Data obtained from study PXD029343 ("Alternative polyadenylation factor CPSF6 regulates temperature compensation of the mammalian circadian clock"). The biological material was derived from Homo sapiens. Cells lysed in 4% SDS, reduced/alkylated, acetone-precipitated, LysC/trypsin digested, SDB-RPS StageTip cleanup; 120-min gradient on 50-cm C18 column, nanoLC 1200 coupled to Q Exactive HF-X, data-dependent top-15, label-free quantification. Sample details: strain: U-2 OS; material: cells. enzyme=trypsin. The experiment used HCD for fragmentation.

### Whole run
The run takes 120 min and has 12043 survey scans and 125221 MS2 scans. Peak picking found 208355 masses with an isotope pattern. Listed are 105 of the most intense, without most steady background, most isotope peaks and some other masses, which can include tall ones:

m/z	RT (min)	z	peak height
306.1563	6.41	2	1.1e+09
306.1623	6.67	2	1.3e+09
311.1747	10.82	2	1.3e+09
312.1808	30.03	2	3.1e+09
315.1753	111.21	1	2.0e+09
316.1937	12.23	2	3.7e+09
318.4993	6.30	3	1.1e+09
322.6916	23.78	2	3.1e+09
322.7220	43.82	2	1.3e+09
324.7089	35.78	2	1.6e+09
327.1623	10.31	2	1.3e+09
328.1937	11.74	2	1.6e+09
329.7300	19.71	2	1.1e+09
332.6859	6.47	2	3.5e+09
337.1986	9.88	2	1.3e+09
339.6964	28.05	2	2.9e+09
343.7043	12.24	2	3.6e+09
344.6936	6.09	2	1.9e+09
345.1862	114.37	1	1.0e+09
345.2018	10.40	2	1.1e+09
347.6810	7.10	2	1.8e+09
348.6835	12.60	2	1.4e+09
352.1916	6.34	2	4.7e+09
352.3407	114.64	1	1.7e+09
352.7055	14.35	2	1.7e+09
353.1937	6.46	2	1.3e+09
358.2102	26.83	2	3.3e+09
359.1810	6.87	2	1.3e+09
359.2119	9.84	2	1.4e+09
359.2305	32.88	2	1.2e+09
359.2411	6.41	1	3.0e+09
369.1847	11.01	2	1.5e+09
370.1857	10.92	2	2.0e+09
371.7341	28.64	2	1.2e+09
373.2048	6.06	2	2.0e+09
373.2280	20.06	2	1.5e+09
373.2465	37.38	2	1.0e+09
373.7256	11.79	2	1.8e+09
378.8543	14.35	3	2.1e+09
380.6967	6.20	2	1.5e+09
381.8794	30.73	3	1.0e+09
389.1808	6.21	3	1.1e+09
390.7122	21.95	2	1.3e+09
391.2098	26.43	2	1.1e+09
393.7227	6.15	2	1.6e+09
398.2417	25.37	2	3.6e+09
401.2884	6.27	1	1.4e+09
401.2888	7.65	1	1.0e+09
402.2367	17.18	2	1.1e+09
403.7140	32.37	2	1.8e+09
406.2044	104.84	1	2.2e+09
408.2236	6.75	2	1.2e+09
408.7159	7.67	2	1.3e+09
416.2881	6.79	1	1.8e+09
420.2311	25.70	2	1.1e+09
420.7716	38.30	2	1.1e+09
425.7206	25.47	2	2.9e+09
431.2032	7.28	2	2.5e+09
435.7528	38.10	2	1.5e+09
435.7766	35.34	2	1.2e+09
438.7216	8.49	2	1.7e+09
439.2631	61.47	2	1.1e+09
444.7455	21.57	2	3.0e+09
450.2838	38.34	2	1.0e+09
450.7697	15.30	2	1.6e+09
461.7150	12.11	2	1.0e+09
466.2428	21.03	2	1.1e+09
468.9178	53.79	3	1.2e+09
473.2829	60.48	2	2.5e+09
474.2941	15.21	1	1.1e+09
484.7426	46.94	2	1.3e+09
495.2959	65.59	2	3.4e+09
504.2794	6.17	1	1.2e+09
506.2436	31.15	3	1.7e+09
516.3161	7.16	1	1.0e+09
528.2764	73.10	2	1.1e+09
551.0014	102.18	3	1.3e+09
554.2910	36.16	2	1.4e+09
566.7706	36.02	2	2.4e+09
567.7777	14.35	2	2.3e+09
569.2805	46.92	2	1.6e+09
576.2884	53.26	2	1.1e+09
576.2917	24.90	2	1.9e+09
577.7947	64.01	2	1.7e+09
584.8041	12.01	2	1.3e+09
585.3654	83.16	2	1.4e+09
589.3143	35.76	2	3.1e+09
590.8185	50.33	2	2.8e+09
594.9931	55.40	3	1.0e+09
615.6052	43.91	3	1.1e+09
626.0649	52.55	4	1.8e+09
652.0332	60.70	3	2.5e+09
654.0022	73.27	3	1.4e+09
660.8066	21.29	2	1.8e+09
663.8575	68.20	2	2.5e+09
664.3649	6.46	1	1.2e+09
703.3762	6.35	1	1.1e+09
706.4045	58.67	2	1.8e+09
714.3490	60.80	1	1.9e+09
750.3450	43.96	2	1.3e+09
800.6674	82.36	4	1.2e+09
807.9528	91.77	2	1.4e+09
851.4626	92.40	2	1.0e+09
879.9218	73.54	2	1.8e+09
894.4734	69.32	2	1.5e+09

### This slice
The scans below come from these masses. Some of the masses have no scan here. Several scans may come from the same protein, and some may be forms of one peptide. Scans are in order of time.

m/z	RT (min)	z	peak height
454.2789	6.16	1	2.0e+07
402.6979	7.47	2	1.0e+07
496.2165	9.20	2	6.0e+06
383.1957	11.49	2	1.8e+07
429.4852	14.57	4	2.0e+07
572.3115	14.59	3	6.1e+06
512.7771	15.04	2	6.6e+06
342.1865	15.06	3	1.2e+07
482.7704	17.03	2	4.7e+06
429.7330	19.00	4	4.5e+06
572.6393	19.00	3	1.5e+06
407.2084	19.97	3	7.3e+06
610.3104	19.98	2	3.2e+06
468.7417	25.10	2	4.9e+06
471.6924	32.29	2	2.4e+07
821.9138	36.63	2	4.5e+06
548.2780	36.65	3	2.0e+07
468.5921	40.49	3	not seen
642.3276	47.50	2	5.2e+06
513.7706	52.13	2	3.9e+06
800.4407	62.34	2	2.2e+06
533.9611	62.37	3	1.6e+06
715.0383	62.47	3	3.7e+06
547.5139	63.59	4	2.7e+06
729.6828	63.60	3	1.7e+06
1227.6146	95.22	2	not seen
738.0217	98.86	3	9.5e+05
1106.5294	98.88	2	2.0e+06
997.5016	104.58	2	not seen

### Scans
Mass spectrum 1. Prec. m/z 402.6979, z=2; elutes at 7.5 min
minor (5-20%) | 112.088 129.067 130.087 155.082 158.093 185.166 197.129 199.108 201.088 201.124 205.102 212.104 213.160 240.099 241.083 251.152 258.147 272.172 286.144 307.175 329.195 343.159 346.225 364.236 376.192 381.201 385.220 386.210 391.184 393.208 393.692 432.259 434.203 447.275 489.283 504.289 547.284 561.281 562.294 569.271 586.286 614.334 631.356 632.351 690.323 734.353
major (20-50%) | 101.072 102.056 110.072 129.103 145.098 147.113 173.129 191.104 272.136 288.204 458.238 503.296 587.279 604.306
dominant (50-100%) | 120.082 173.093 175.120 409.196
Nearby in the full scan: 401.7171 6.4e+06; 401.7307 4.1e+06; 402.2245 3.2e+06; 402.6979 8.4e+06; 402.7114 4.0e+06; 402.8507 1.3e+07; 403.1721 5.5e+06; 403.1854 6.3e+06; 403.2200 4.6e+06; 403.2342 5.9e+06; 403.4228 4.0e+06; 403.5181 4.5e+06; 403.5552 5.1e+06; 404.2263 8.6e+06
Ion assignments: E immonium (102.056), R-NH3 immonium (112.088), y1-NH3 (158.093), a2 (173.093), y1 (175.120), b2 (201.088), y3 (376.192), precursor-H2O^2 (393.692), y4 (489.283), y5-H2O (586.286), y5-NH3 (587.279), y5 (604.306)
Assignment: AEDLNSR
Estimated probability: 65%
Runners-up: something unlisted (35%)

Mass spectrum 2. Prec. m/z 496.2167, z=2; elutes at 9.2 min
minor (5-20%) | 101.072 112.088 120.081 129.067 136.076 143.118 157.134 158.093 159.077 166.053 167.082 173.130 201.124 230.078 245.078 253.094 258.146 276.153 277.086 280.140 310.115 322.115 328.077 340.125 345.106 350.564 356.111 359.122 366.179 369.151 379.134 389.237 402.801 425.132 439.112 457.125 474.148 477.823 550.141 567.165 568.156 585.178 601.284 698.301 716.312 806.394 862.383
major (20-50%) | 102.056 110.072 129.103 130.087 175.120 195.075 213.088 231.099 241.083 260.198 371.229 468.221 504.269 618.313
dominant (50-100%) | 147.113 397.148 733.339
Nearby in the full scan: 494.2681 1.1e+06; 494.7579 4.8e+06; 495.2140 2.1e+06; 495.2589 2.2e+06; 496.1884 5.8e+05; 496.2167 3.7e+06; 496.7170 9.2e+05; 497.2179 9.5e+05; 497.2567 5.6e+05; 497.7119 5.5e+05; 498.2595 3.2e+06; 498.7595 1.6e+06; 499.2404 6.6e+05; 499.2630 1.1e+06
Ion assignments: a1 (102.056), y1-H2O (129.103), y1-NH3 (130.087), y1 (147.113), a2 (231.099), b2-H2O (241.083), y2 (260.198), DND internal (345.106), b3-H2O (356.111), EDN internal (359.122), y3-H2O (371.229), y3 (389.237), EDND internal (474.148), y4 (504.269), b5-H2O (585.178), y5-NH3 (601.284), y5 (618.313), y6-NH3 (716.312), y6 (733.339), y7 (862.383)
Assignment: EEDNDEIK
Estimated probability: 99%

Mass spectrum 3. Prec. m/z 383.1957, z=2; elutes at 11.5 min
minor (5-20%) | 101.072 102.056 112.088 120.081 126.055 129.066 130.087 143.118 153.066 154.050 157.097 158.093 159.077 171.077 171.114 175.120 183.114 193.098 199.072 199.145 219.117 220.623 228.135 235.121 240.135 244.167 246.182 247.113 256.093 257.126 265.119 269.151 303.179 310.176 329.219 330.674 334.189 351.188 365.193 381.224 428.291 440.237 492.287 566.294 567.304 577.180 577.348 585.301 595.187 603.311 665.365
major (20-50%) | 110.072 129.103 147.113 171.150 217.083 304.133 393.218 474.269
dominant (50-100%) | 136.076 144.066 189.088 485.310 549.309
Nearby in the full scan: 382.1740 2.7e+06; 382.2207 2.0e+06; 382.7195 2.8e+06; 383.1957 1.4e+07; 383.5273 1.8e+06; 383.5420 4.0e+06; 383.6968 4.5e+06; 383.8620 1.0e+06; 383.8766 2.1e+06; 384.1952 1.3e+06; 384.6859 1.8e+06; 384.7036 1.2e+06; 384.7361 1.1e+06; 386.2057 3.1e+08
Ion assignments: y1-H2O (129.103), y1-NH3 (130.087), y1 (147.113), a2 (189.088), b2-H2O (199.072), b2 (217.083), y2 (246.182), b3-H2O (256.093), GVM[+15.9949] internal (304.133), y3-CH4SO (329.219), y3 (393.218), y4-CH4SO (428.291), y5-CH4SO (485.310), y4 (492.287), y5 (549.309)
Assignment: DTGVM[+15.9949]VK
Estimated probability: 99%

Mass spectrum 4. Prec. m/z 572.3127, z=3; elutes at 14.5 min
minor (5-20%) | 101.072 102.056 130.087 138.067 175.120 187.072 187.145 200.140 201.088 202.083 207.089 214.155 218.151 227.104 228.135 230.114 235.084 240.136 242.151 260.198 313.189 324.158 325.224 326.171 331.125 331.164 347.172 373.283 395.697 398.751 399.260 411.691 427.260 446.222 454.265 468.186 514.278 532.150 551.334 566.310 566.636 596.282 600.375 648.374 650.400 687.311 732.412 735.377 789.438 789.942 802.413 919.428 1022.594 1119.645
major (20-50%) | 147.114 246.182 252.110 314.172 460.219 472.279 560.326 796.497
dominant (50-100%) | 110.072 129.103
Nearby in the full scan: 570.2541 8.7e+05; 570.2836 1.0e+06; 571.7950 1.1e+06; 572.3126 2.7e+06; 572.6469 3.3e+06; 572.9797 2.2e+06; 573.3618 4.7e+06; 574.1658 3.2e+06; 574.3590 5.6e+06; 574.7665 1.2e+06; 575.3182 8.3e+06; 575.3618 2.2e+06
Ion assignments: E immonium (102.056), H immonium (110.072), y1-H2O (129.103), y1-NH3 (130.087), y1 (147.114), NS internal (202.083), PE internal (227.104), b2-NH3 (235.084), y2 (246.182), b2 (252.110), PPE internal (324.158), PVK internal (325.224), EPV internal (326.171), NSE internal (331.125), b6^2 (347.172), b7^2 (395.697), y7^2 (398.751), y4-H2O (454.265), b8^2 (460.219), b4 (468.186), y4 (472.279), y10^2 (560.326), precursor-H2O^3 (566.310), precursor-NH3^3 (566.636), b5 (596.282), y5 (600.375), PPEPVK internal (648.374), y13^2 (732.412), b13^2 (735.377), y14^2 (789.438), y14^2+i (789.942), y7 (796.497), b8 (919.428), y9 (1022.594), y10 (1119.645)
Assignment: HNSEKPPEPVKPEVK
Estimated probability: 99%

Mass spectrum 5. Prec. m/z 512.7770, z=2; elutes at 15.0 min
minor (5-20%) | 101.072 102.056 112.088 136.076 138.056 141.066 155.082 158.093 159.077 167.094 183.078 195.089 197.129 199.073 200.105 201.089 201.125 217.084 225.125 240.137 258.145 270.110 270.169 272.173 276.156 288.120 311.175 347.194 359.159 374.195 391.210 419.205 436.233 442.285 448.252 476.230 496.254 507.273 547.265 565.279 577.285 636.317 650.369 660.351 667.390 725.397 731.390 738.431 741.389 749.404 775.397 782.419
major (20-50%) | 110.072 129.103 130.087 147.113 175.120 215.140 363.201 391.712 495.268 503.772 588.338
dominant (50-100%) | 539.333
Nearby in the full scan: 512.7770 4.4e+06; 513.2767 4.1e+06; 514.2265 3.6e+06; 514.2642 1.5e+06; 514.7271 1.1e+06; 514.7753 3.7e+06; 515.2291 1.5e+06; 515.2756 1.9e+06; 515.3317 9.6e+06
Ion assignments: a1 (102.056), H immonium (110.072), y1-H2O (129.103), y1-NH3 (130.087), y1 (147.113), GH-CO internal (167.094), AE-H2O internal (183.078), GH internal (195.089), AE internal (201.089), a2 (215.140), b2-H2O (225.125), y2-H2O (258.145), y2 (276.156), y3 (347.194), y7^2 (363.201), y8^2 (391.712), b4-H2O (419.205), y9^2 (448.252), b5-H2O (476.230), precursor-H2O^2 (503.772), b6-H2O (547.265), b6 (565.279), y6 (588.338), b7-H2O (660.351), y7 (725.397), b8-H2O (731.390), b8 (749.404), y8 (782.419)
Assignment: ELGHGALAEK
Estimated probability: 99%

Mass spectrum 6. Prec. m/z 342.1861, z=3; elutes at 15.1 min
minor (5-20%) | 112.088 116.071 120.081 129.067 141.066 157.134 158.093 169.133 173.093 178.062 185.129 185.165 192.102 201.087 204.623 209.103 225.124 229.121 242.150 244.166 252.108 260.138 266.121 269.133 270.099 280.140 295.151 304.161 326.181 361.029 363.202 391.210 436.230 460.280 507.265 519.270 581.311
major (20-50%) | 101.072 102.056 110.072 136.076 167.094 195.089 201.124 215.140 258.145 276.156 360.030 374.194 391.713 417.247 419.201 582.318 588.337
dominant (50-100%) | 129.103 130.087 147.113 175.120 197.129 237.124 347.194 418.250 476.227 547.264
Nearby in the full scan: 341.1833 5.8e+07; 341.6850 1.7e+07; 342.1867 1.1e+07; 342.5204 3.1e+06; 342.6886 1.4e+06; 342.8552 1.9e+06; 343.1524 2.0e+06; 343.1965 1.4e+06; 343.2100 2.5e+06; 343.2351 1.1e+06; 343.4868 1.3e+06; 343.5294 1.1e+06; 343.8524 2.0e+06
The same neutral mass as scan 5, at another charge and at about the same time. Recurring here: scan 5's y1, y2, y3, y6, y7^2 and y8^2.
Ion assignments: a1 (102.056), H immonium (110.072), y1-H2O (129.103), y1-NH3 (130.087), y1 (147.113), a2 (215.140), b2-H2O (225.124), GAL internal (242.150), y2-H2O (258.145), y2 (276.156), y3 (347.194), y7^2 (363.202), y8^2 (391.713), b4-H2O (419.201), y4 (460.280), b5-H2O (476.227), b6-H2O (547.264), y6 (588.337)
Assignment: ELGHGALAEK
Estimated probability: 99%

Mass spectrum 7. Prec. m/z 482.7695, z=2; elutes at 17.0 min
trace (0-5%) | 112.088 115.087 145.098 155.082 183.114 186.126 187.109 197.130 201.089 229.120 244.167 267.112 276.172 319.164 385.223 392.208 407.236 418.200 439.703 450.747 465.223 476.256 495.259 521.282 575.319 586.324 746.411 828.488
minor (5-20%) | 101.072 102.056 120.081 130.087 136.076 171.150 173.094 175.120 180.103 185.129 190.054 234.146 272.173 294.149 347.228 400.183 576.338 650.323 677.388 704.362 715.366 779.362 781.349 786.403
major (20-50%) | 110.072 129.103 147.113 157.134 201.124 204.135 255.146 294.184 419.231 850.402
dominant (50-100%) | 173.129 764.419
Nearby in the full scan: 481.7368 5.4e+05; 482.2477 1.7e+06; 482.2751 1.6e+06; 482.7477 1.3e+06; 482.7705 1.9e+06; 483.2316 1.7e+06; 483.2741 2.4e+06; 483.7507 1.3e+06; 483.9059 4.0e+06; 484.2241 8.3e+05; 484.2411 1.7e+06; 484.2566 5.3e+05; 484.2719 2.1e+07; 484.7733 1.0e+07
Ion assignments: y1-H2O (129.103), y1-NH3 (130.087), y1 (147.113), a2 (173.129), b2-H2O (183.114), b2 (201.124), y2 (234.146), y3 (347.228), y6 (576.338), y7 (677.388), y8-H2O (746.411), y8 (764.419)
Assignment: TVSTGTALSK
Estimated probability: 99%
Probably mixed in: IAEENIM[+15.9949]K/2 at m/z 482.25, with b2 (185.129), y2 (294.149), y3 (407.236), y4 (521.282), y5 (650.323), y6 (779.362), y7 (850.402)

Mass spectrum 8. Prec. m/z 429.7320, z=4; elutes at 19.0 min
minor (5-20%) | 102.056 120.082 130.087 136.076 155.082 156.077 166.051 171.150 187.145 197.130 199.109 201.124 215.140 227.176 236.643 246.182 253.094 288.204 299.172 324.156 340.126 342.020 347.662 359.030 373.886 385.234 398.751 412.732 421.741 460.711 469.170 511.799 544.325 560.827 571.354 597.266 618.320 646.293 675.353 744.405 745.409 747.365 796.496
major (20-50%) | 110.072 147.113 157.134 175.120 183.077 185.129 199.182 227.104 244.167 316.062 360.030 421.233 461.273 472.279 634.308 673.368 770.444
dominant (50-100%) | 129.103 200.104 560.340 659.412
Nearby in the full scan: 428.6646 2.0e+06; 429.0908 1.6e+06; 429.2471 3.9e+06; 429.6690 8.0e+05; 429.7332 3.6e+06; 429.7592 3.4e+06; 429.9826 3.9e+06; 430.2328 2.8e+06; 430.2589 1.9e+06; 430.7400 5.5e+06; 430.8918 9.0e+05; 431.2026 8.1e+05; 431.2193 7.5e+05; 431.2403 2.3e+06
Compared with scan 4, this peptide measures about 0.98 Da heavier. Recurring here: scan 4's y1, y2, y4, y7 and y7^2. Moved by the same mass, divided by the ion's charge: that scan's b2 to 253.094, b4 to 469.170, b5 to 597.266, b6^2 to 347.662, b8^2 to 460.711.
Ion assignments: E immonium (102.056), H immonium (110.072), y1-H2O (129.103), y1-NH3 (130.087), y1 (147.113), y4^2 (236.643), y2 (246.182), b2 (253.094), b3 (340.126), b6^2 (347.662), y10^3 (373.886), y7^2 (398.751), b8^2 (460.711), b4 (469.170), y4 (472.279), y9^2 (511.799), b5 (597.266), y7 (796.496)
Assignment: HN[+0.9840]SEKPPEPVKPEVK
Estimated probability: 98%

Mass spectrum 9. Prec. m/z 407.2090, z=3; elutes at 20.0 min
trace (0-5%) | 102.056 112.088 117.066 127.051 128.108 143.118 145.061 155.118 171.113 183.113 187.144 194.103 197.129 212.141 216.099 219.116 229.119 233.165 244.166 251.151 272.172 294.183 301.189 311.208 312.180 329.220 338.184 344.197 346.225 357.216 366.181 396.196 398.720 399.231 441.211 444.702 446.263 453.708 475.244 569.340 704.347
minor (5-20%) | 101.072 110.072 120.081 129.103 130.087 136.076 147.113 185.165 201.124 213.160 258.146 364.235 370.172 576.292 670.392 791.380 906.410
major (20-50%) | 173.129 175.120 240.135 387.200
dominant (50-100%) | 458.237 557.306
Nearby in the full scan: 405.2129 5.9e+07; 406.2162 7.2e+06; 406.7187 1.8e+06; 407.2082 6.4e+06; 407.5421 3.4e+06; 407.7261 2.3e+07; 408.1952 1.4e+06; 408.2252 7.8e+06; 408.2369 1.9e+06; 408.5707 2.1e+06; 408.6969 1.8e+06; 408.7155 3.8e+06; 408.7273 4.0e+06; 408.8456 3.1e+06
Ion assignments: Q immonium (101.072), H immonium (110.072), R-NH3 immonium (112.088), Y immonium (136.076), a2 (173.129), y1 (175.120), b2-H2O (183.113), b2 (201.124), y2 (338.184), y6^2 (396.196), y7-H2O^2 (444.702), y7^2 (453.708), y3 (475.244), y4 (576.292), y5 (704.347), y6 (791.380), y7 (906.410)
Assignment: TVIDSQTHYR
Estimated probability: 99%

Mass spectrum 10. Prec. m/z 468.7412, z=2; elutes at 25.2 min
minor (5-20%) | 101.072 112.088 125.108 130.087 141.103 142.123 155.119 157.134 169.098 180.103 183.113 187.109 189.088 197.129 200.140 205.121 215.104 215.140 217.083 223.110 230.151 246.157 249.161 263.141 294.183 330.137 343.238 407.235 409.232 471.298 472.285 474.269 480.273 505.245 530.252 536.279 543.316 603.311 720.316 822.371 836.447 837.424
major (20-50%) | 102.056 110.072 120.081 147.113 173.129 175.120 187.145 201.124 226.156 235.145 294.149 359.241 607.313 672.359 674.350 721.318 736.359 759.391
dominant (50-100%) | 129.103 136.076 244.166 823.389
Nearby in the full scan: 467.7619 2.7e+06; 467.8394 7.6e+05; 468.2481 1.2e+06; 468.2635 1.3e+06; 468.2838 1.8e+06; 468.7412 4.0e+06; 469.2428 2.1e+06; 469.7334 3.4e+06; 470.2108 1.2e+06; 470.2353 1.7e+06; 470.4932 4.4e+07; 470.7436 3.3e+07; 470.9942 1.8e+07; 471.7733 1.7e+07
Ion assignments: E immonium (102.056), y1-H2O (129.103), y1-NH3 (130.087), y1 (147.113), a2 (173.129), b2-H2O (183.113), b2 (201.124), y2-CH4SO (230.151), y2 (294.149), y3-CH4SO (343.238), y3 (407.235), b5 (530.252), y4 (536.279), y5-CH4SO (543.316), y5 (607.313), y6-CH4SO (672.359), y6 (736.359), y7-CH4SO (759.391), y7 (823.389)
Assignment: LSEAELM[+15.9949]K
Estimated probability: 99%

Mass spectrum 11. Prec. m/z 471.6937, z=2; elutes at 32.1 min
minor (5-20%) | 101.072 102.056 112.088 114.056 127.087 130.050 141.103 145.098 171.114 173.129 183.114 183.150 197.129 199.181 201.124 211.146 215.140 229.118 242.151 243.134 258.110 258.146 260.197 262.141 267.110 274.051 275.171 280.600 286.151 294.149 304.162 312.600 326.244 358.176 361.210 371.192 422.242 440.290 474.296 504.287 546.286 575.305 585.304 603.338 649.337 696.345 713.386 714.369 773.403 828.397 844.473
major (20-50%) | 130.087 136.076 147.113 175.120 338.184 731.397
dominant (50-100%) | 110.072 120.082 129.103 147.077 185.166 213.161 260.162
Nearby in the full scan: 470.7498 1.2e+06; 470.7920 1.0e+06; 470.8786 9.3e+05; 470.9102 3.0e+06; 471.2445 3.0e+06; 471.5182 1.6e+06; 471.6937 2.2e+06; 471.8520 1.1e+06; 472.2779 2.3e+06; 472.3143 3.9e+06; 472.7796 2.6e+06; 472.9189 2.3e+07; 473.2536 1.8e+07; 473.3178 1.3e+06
Ion assignments: no assignments
Assignment: no peptide assigned
Some peaks fit a peptide that may have been co-isolated: VIQEIVDK/2 at m/z 472.28, with y1 (147.113), b2 (213.161), y2 (262.141), y3 (361.210), y4 (474.296), y5 (603.338), y6 (731.397), y7 (844.473)

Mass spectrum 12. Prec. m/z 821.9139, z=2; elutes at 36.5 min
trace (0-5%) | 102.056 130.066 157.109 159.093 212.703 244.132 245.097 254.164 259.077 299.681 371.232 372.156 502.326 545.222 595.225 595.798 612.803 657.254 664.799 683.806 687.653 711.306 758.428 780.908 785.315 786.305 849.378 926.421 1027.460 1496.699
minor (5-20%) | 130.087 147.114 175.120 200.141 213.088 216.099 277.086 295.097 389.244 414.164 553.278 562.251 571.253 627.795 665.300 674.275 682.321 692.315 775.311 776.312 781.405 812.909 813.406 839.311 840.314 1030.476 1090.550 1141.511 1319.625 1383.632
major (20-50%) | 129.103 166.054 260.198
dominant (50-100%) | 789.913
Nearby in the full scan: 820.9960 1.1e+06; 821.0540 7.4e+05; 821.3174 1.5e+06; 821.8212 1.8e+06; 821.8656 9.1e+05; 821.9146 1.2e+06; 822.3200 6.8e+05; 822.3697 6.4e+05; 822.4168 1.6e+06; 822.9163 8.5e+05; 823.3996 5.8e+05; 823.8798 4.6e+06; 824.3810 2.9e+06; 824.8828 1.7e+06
Ion assignments: E immonium (102.056), y1-H2O (129.103), y1-NH3 (130.087), y1 (147.114), b2 (254.164), y2 (260.198), y3-H2O (371.232), y3 (389.244), y4 (502.326), b5 (553.278), b10-H2O^2 (562.251), b10^2 (571.253), b11^2 (627.795), b6-NH3 (665.300), b6 (682.321), b12-NH3^2 (683.806), b12^2 (692.315), precursor-CH4SO^2 (789.913), precursor-H2O^2 (812.909), precursor-NH3^2 (813.406), b8 (926.421), b9 (1027.460), y9 (1090.550), b10 (1141.511), b12-CH4SO (1319.625), b12 (1383.632), b13 (1496.699)
Assignment: RPSPDEPM[+15.9949]TNLELK
Estimated probability: 99%

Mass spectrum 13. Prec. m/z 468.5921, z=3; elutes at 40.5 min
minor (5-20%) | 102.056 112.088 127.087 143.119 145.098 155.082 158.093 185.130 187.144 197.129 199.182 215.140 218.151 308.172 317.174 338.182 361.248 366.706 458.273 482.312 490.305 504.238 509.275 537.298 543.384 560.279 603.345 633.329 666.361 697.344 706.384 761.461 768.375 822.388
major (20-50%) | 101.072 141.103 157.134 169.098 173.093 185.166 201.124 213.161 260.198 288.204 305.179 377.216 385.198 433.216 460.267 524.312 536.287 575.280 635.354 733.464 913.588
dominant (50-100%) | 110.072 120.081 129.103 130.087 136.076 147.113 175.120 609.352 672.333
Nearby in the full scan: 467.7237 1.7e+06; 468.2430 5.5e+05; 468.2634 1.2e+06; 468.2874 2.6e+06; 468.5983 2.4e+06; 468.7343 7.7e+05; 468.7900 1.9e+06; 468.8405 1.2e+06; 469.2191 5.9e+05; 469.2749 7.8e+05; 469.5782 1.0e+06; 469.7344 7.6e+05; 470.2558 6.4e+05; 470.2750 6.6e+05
Ion assignments: Q immonium (101.072), E immonium (102.056), y1-H2O (129.103), y1-NH3 (130.087), y1 (147.113), a2 (185.166), y2-NH3 (201.124), b2 (213.161), y2 (218.151), y9^2 (458.273), b5 (560.279), y6 (603.345)
Assignment: IVM[+15.9949]EAIQQASVAK
Estimated probability: 99%
Probably mixed in: GIHVEVPPAEAER/3 at m/z 468.58, with y1 (175.120), b3 (308.172), b5 (536.287), y5 (575.280), b6 (635.354), y6 (672.333)

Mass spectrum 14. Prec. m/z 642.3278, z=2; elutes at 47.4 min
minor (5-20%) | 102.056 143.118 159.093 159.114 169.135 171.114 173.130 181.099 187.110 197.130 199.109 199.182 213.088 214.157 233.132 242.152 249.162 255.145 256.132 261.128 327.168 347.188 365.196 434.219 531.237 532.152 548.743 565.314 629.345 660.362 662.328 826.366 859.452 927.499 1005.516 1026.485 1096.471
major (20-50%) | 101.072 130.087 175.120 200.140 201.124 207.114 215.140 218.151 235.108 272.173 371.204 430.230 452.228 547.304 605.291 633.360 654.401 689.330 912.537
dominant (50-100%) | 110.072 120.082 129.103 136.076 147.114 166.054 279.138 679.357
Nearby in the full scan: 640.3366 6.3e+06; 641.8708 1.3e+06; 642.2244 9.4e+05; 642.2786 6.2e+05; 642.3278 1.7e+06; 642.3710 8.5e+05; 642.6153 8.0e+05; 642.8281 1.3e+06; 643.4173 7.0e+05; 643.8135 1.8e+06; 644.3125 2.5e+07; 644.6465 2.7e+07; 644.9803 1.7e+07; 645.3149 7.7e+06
Ion assignments: Q immonium (101.072), y1-CH4SO (102.056), H immonium (110.072), y1 (166.054), a2 (200.140), y2-CH4SO (215.140), y2-H2O (261.128), y2 (279.138), PTQ internal (327.168), b3-H2O (347.188), b3 (365.196), b8-H2O^2 (430.230), b4-H2O (434.219), b4 (452.228), b5-H2O (547.304), b5 (565.314), y5 (605.291), b6-NH3 (662.328), b6 (679.357), b8-H2O (859.452), b9 (1005.516)
Assignment: NIHSINPTQLM[+15.9949]
Estimated probability: 99%

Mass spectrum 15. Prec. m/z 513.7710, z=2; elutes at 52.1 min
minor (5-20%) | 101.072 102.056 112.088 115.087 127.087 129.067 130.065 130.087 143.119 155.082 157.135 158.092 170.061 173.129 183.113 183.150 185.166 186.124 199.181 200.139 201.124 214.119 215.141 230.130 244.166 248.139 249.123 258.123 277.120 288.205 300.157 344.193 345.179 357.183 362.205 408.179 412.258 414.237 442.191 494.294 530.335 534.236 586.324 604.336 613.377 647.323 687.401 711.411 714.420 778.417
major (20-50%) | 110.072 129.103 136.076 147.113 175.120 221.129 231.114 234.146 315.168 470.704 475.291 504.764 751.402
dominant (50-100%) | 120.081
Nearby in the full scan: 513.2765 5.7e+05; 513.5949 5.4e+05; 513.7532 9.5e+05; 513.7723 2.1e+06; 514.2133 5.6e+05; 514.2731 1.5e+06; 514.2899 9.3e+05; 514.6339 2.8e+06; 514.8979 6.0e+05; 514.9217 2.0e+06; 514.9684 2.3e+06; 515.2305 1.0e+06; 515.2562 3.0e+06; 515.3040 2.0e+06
Ion assignments: a1 (101.072), E immonium (102.056), F immonium (120.081), y1-H2O (129.103), y1-NH3 (130.087), y1 (147.113), y2 (234.146), a2 (248.139), b2-H2O (258.123), y3-H2O (344.193), y3-NH3 (345.179), y3 (362.205), y4 (475.291), precursor-H2O^2 (504.764), b4-H2O (534.236), y5-H2O (586.324), y5 (604.336), b5-H2O (647.323), y6 (751.402)
Assignment: QFFEIQSK
Estimated probability: 99%

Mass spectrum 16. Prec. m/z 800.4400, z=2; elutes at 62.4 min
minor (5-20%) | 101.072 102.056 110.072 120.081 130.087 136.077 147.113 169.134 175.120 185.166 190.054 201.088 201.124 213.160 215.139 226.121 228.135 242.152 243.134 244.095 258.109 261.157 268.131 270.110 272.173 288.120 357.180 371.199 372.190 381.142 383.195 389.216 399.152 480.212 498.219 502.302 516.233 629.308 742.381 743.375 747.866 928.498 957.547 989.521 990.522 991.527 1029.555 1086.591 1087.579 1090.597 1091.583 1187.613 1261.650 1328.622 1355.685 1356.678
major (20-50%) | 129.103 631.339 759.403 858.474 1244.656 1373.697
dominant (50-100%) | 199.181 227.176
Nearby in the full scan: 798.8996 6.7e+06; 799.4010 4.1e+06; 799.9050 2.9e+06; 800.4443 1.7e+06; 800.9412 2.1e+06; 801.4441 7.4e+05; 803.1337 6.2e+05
Ion assignments: Q immonium (101.072), E immonium (102.056), y1-H2O (129.103), y1-NH3 (130.087), y1 (147.113), a2 (199.181), IE-CO internal (215.139), b2 (227.176), VQ internal (228.135), IQ internal (242.152), IE internal (243.134), QE internal (258.109), y2 (261.157), EGT-H2O internal (270.110), EGT internal (288.120), VQE internal (357.180), y3-NH3 (372.190), y3 (389.216), y4 (502.302), y5 (631.339), y6-NH3 (742.381), y6 (759.403), y7 (858.474), y8 (957.547), y9 (1086.591), y11 (1244.656), y12-H2O (1355.685), y12-NH3 (1356.678), y12 (1373.697)
Assignment: IIEGTEVVQEIQNK
Estimated probability: 99%

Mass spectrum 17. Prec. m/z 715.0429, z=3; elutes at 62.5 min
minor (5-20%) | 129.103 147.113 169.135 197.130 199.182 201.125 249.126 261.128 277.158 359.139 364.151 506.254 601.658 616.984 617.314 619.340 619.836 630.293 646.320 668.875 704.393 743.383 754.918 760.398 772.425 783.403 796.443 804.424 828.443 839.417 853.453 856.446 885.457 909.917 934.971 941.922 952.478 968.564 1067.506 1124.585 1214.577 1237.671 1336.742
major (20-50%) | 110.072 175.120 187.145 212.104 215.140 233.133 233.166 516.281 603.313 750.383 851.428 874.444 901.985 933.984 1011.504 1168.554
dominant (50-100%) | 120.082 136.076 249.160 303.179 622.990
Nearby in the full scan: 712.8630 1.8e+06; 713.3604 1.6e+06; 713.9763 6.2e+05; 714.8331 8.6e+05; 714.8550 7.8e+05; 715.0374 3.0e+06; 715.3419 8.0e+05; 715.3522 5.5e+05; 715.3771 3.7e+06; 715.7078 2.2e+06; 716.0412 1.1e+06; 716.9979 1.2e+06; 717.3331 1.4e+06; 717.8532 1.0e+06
Ion assignments: H immonium (110.072), Y immonium (136.076), y1 (175.120), PN internal (212.104), a2 (249.160), b2 (277.158), y2 (303.179), PNM[+15.9949] internal (359.139), y8^2 (506.254), y10^2 (619.340), y10^2+i (619.836), y16^3 (622.990), PNM[+15.9949]TAV internal (630.293), y11^2 (668.875), y12^2 (704.393), y13^2 (754.918), y6 (760.398), y14^2 (828.443), y15-CH4SO^2 (853.453), y7 (874.444), y15^2 (885.457), y16-CH4SO^2 (901.985), y16^2 (933.984), y8 (1011.504), y9 (1124.585), y10 (1237.671), y11 (1336.742)
Assignment: LYPNM[+15.9949]TAVLLHNTQLDQR
Estimated probability: 99%
Probably mixed in: LTFDTTFSPNTGK/2 at m/z 714.86, with y1 (147.113), b2 (215.140), y5 (516.281), y6 (603.313), y7 (750.383), y8 (851.428), y9 (952.478), y10 (1067.506), y11 (1214.577)

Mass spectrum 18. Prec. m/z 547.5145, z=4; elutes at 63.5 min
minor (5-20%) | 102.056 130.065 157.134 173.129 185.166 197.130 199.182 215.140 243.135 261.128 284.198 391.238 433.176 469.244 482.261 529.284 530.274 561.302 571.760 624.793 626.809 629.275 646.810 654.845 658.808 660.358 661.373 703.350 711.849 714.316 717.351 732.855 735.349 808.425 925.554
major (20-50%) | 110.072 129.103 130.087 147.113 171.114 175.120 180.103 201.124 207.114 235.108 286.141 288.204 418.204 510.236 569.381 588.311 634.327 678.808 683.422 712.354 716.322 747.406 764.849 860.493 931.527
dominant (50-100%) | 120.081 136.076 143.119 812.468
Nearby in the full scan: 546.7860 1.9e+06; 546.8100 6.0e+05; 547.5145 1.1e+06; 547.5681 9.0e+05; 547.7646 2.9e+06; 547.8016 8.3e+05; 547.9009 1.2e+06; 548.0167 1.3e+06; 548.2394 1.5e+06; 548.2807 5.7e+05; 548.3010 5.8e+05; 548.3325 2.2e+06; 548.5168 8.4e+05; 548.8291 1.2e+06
Ion assignments: H immonium (110.072), F immonium (120.081), y1-H2O (129.103), y1-NH3 (130.087), y1 (147.113), b2-CH4SO (197.130), b2 (261.128), b5-CH4SO (482.261), y14^3 (510.236), y12-CH4SO^2 (626.809), y12^2 (658.808), y6 (714.316), y13^2 (716.322), y14-CH4SO^2 (732.855), y14^2 (764.849)
Assignment: IM[+15.9949]GLDLPDGGHLTHGFM[+15.9949]TDK
Estimated probability: 90%
Probably mixed in: YAILNEPFK/2 at m/z 547.80, with b2 (235.108), y3 (391.238), y6 (747.406), y7 (860.493), y8 (931.527)

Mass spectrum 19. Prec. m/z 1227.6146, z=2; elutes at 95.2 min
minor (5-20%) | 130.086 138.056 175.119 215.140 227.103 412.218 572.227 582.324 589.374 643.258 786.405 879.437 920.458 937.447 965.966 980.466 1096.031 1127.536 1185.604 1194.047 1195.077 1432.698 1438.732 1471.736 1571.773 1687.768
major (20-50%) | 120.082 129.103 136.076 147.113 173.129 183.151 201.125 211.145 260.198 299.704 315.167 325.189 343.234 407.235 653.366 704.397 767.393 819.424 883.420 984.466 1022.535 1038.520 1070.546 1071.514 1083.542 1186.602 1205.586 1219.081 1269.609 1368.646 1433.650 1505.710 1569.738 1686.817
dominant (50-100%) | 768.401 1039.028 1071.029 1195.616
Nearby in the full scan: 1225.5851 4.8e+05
Ion assignments: F immonium (120.082), y1-H2O (129.103), y1-NH3 (130.086), Y immonium (136.076), y1 (147.113), a2 (173.129), PL-CO internal (183.151), b2 (201.125), PL internal (211.145), y2 (260.198), b3 (315.167), INP internal (325.189), y3-CH4SO (343.234), y3 (407.235), b4 (412.218), b6 (582.324), y5-CH4SO (589.374), y5 (653.366), y6-CH4SO (704.397), y6 (768.401), b8 (786.405), y7-CH4SO (819.424), y7 (883.420), b18-H2O^2 (965.966), y8 (984.466), b10 (1022.535), y9 (1083.542), y20^2 (1127.536), b11 (1185.604), b11+i (1186.602), precursor-NH3^2 (1219.081), y11 (1269.609), y13 (1569.738), b15 (1571.773), b16 (1686.817)
Assignment: SINPLGGFVHYGEVTN[+0.9840]DFVM[+15.9949]LK
Estimated probability: 99%

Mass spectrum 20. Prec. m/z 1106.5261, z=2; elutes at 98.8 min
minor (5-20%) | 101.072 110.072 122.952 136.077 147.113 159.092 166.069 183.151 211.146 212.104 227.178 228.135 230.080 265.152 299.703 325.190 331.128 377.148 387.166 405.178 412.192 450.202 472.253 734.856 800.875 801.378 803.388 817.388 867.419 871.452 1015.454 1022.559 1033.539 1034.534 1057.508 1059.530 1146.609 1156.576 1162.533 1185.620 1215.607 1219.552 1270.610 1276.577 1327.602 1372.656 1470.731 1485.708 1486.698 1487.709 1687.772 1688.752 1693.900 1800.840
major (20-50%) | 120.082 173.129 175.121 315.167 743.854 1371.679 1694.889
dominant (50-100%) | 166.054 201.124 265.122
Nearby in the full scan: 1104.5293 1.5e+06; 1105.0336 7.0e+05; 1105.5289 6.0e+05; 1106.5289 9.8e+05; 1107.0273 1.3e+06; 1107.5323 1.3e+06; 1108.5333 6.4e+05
Against scan 19, the neutral mass is about 242.18 Da lighter. Recurring here: scan 19's b2, b3 and b11.
Ion assignments: H immonium (110.072), F immonium (120.082), Y immonium (136.077), y1 (166.054), a2 (173.129), PL-CO internal (183.151), b2 (201.124), PL internal (211.146), NP internal (212.104), IN internal (228.135), ND internal (230.080), y2 (265.122), b3 (315.167), INP internal (325.190), TND internal (331.128), NDF internal (377.148), y3 (412.192), b10 (1022.559), b11 (1185.620), b13 (1371.679), b14 (1470.731), y15 (1687.772), b17 (1800.840)
Assignment: SINPLGGFVHYGEVTNDFVM[+15.9949]
Estimated probability: 99%

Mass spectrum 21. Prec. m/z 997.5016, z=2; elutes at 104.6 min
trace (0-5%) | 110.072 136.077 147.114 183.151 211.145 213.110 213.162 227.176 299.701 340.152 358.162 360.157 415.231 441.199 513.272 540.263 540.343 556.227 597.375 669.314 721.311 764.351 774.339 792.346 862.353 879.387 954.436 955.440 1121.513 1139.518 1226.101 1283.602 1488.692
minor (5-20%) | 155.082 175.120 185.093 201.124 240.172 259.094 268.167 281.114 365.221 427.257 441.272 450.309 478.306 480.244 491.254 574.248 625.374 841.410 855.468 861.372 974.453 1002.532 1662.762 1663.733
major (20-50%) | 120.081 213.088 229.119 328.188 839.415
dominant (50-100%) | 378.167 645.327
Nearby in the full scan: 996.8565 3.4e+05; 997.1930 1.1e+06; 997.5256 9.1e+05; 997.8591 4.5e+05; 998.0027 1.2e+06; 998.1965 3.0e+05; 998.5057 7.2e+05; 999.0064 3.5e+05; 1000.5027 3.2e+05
Ion assignments: F immonium (120.081), PG internal (155.082), PL-CO internal (183.151), PD-CO internal (185.093), SL internal (201.124), PL internal (211.145), PD internal (213.088), b2 (259.094), LPG internal (268.167), y2 (281.114), b3-H2O (340.152), b3 (358.162), y3-H2O (360.157), PLPG internal (365.221), y3 (378.167), PLPGL internal (478.306), PGLPD internal (480.244), y4 (491.254), b5-H2O (556.227), b5 (574.248), y6 (645.327), b6 (721.311), a7 (764.351), b7-H2O (774.339), b7 (792.346), y8 (855.468), b8-H2O (861.372), b8 (879.387), b9-H2O (974.453), y9 (1002.532), b10-H2O (1121.513), b10 (1139.518)
Assignment: EEVESFASLFPLPGLPDF
Estimated probability: 99%
Probably mixed in: DLVVLLFETALLSSGFSLEDPQTHSNR/3 at m/z 996.85, with y1 (175.120), b2 (229.119), b3 (328.188), b4 (427.257), b5 (540.343), y7 (839.415), y11 (1283.602)

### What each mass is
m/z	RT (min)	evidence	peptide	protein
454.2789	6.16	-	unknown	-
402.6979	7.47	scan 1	AEDLNSR (uncertain)	TMED3, if the peptide is right
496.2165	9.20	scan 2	EEDNDEIK	CHORDC1
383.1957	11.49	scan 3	DTGVM[+15.9949]VK	PNPT1
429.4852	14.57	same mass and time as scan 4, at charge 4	HNSEKPPEPVKPEVK	CHORDC1
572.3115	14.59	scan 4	HNSEKPPEPVKPEVK	CHORDC1
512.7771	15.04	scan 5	ELGHGALAEK	PNPT1
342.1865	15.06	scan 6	ELGHGALAEK	PNPT1
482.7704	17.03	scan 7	TVSTGTALSK	OPTN
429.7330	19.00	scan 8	HN[+0.9840]SEKPPEPVKPEVK	CHORDC1
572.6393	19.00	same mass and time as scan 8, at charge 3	HN[+0.9840]SEKPPEPVKPEVK	CHORDC1
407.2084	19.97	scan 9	TVIDSQTHYR	TMED3
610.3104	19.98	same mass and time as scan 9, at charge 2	TVIDSQTHYR	TMED3
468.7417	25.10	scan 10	LSEAELM[+15.9949]K	OPTN
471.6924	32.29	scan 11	unknown	-
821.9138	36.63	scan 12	RPSPDEPM[+15.9949]TNLELK	CHORDC1
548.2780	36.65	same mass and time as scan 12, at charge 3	RPSPDEPM[+15.9949]TNLELK	CHORDC1
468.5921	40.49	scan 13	IVM[+15.9949]EAIQQASVAK	PNPT1
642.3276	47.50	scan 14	NIHSINPTQLM[+15.9949]	STARD3NL
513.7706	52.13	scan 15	QFFEIQSK	OPTN
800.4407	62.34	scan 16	IIEGTEVVQEIQNK	PIK3R4
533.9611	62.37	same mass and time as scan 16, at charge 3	IIEGTEVVQEIQNK	PIK3R4
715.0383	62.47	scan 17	LYPNM[+15.9949]TAVLLHNTQLDQR	PNPT1
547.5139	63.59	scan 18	IM[+15.9949]GLDLPDGGHLTHGFM[+15.9949]TDK	SHMT1
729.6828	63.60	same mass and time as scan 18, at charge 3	IM[+15.9949]GLDLPDGGHLTHGFM[+15.9949]TDK	SHMT1
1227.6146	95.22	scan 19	SINPLGGFVHYGEVTN[+0.9840]DFVM[+15.9949]LK	RPL3
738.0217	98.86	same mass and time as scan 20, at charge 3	SINPLGGFVHYGEVTNDFVM[+15.9949]	RPL3
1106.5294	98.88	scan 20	SINPLGGFVHYGEVTNDFVM[+15.9949]	RPL3
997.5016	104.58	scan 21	EEVESFASLFPLPGLPDF	SHMT1

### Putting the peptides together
- Scans 2, 4, 8 and 12: 3 peptides of Cysteine and histidine-rich domain-containing protein 1 (CHORDC1, Q9UHD1). These scans cover residues 64-78, 108-121 and 145-152 of its 332 residues.
- Scans 3, 5, 6, 13 and 17: 4 peptides of Polyribonucleotide nucleotidyltransferase 1, mitochondrial (PNPT1, Q8TCS8). These scans cover residues 447-456, 570-582 and 691-715 of its 783 residues.
- Scans 7, 10 and 15: 3 peptides of Optineurin (OPTN, Q96CV9). These scans cover residues 84-91, 204-213 and 320-327 of its 577 residues.
- Scans 18 and 21: 2 peptides of Serine hydroxymethyltransferase, cytosolic (SHMT1, P34896). These scans cover residues 138-157 and 466-483 of its 483 residues.
- Scans 19 and 20: 2 peptides of Large ribosomal subunit protein uL3 (RPL3, P39023). These scans cover residues 313-334 of its 403 residues.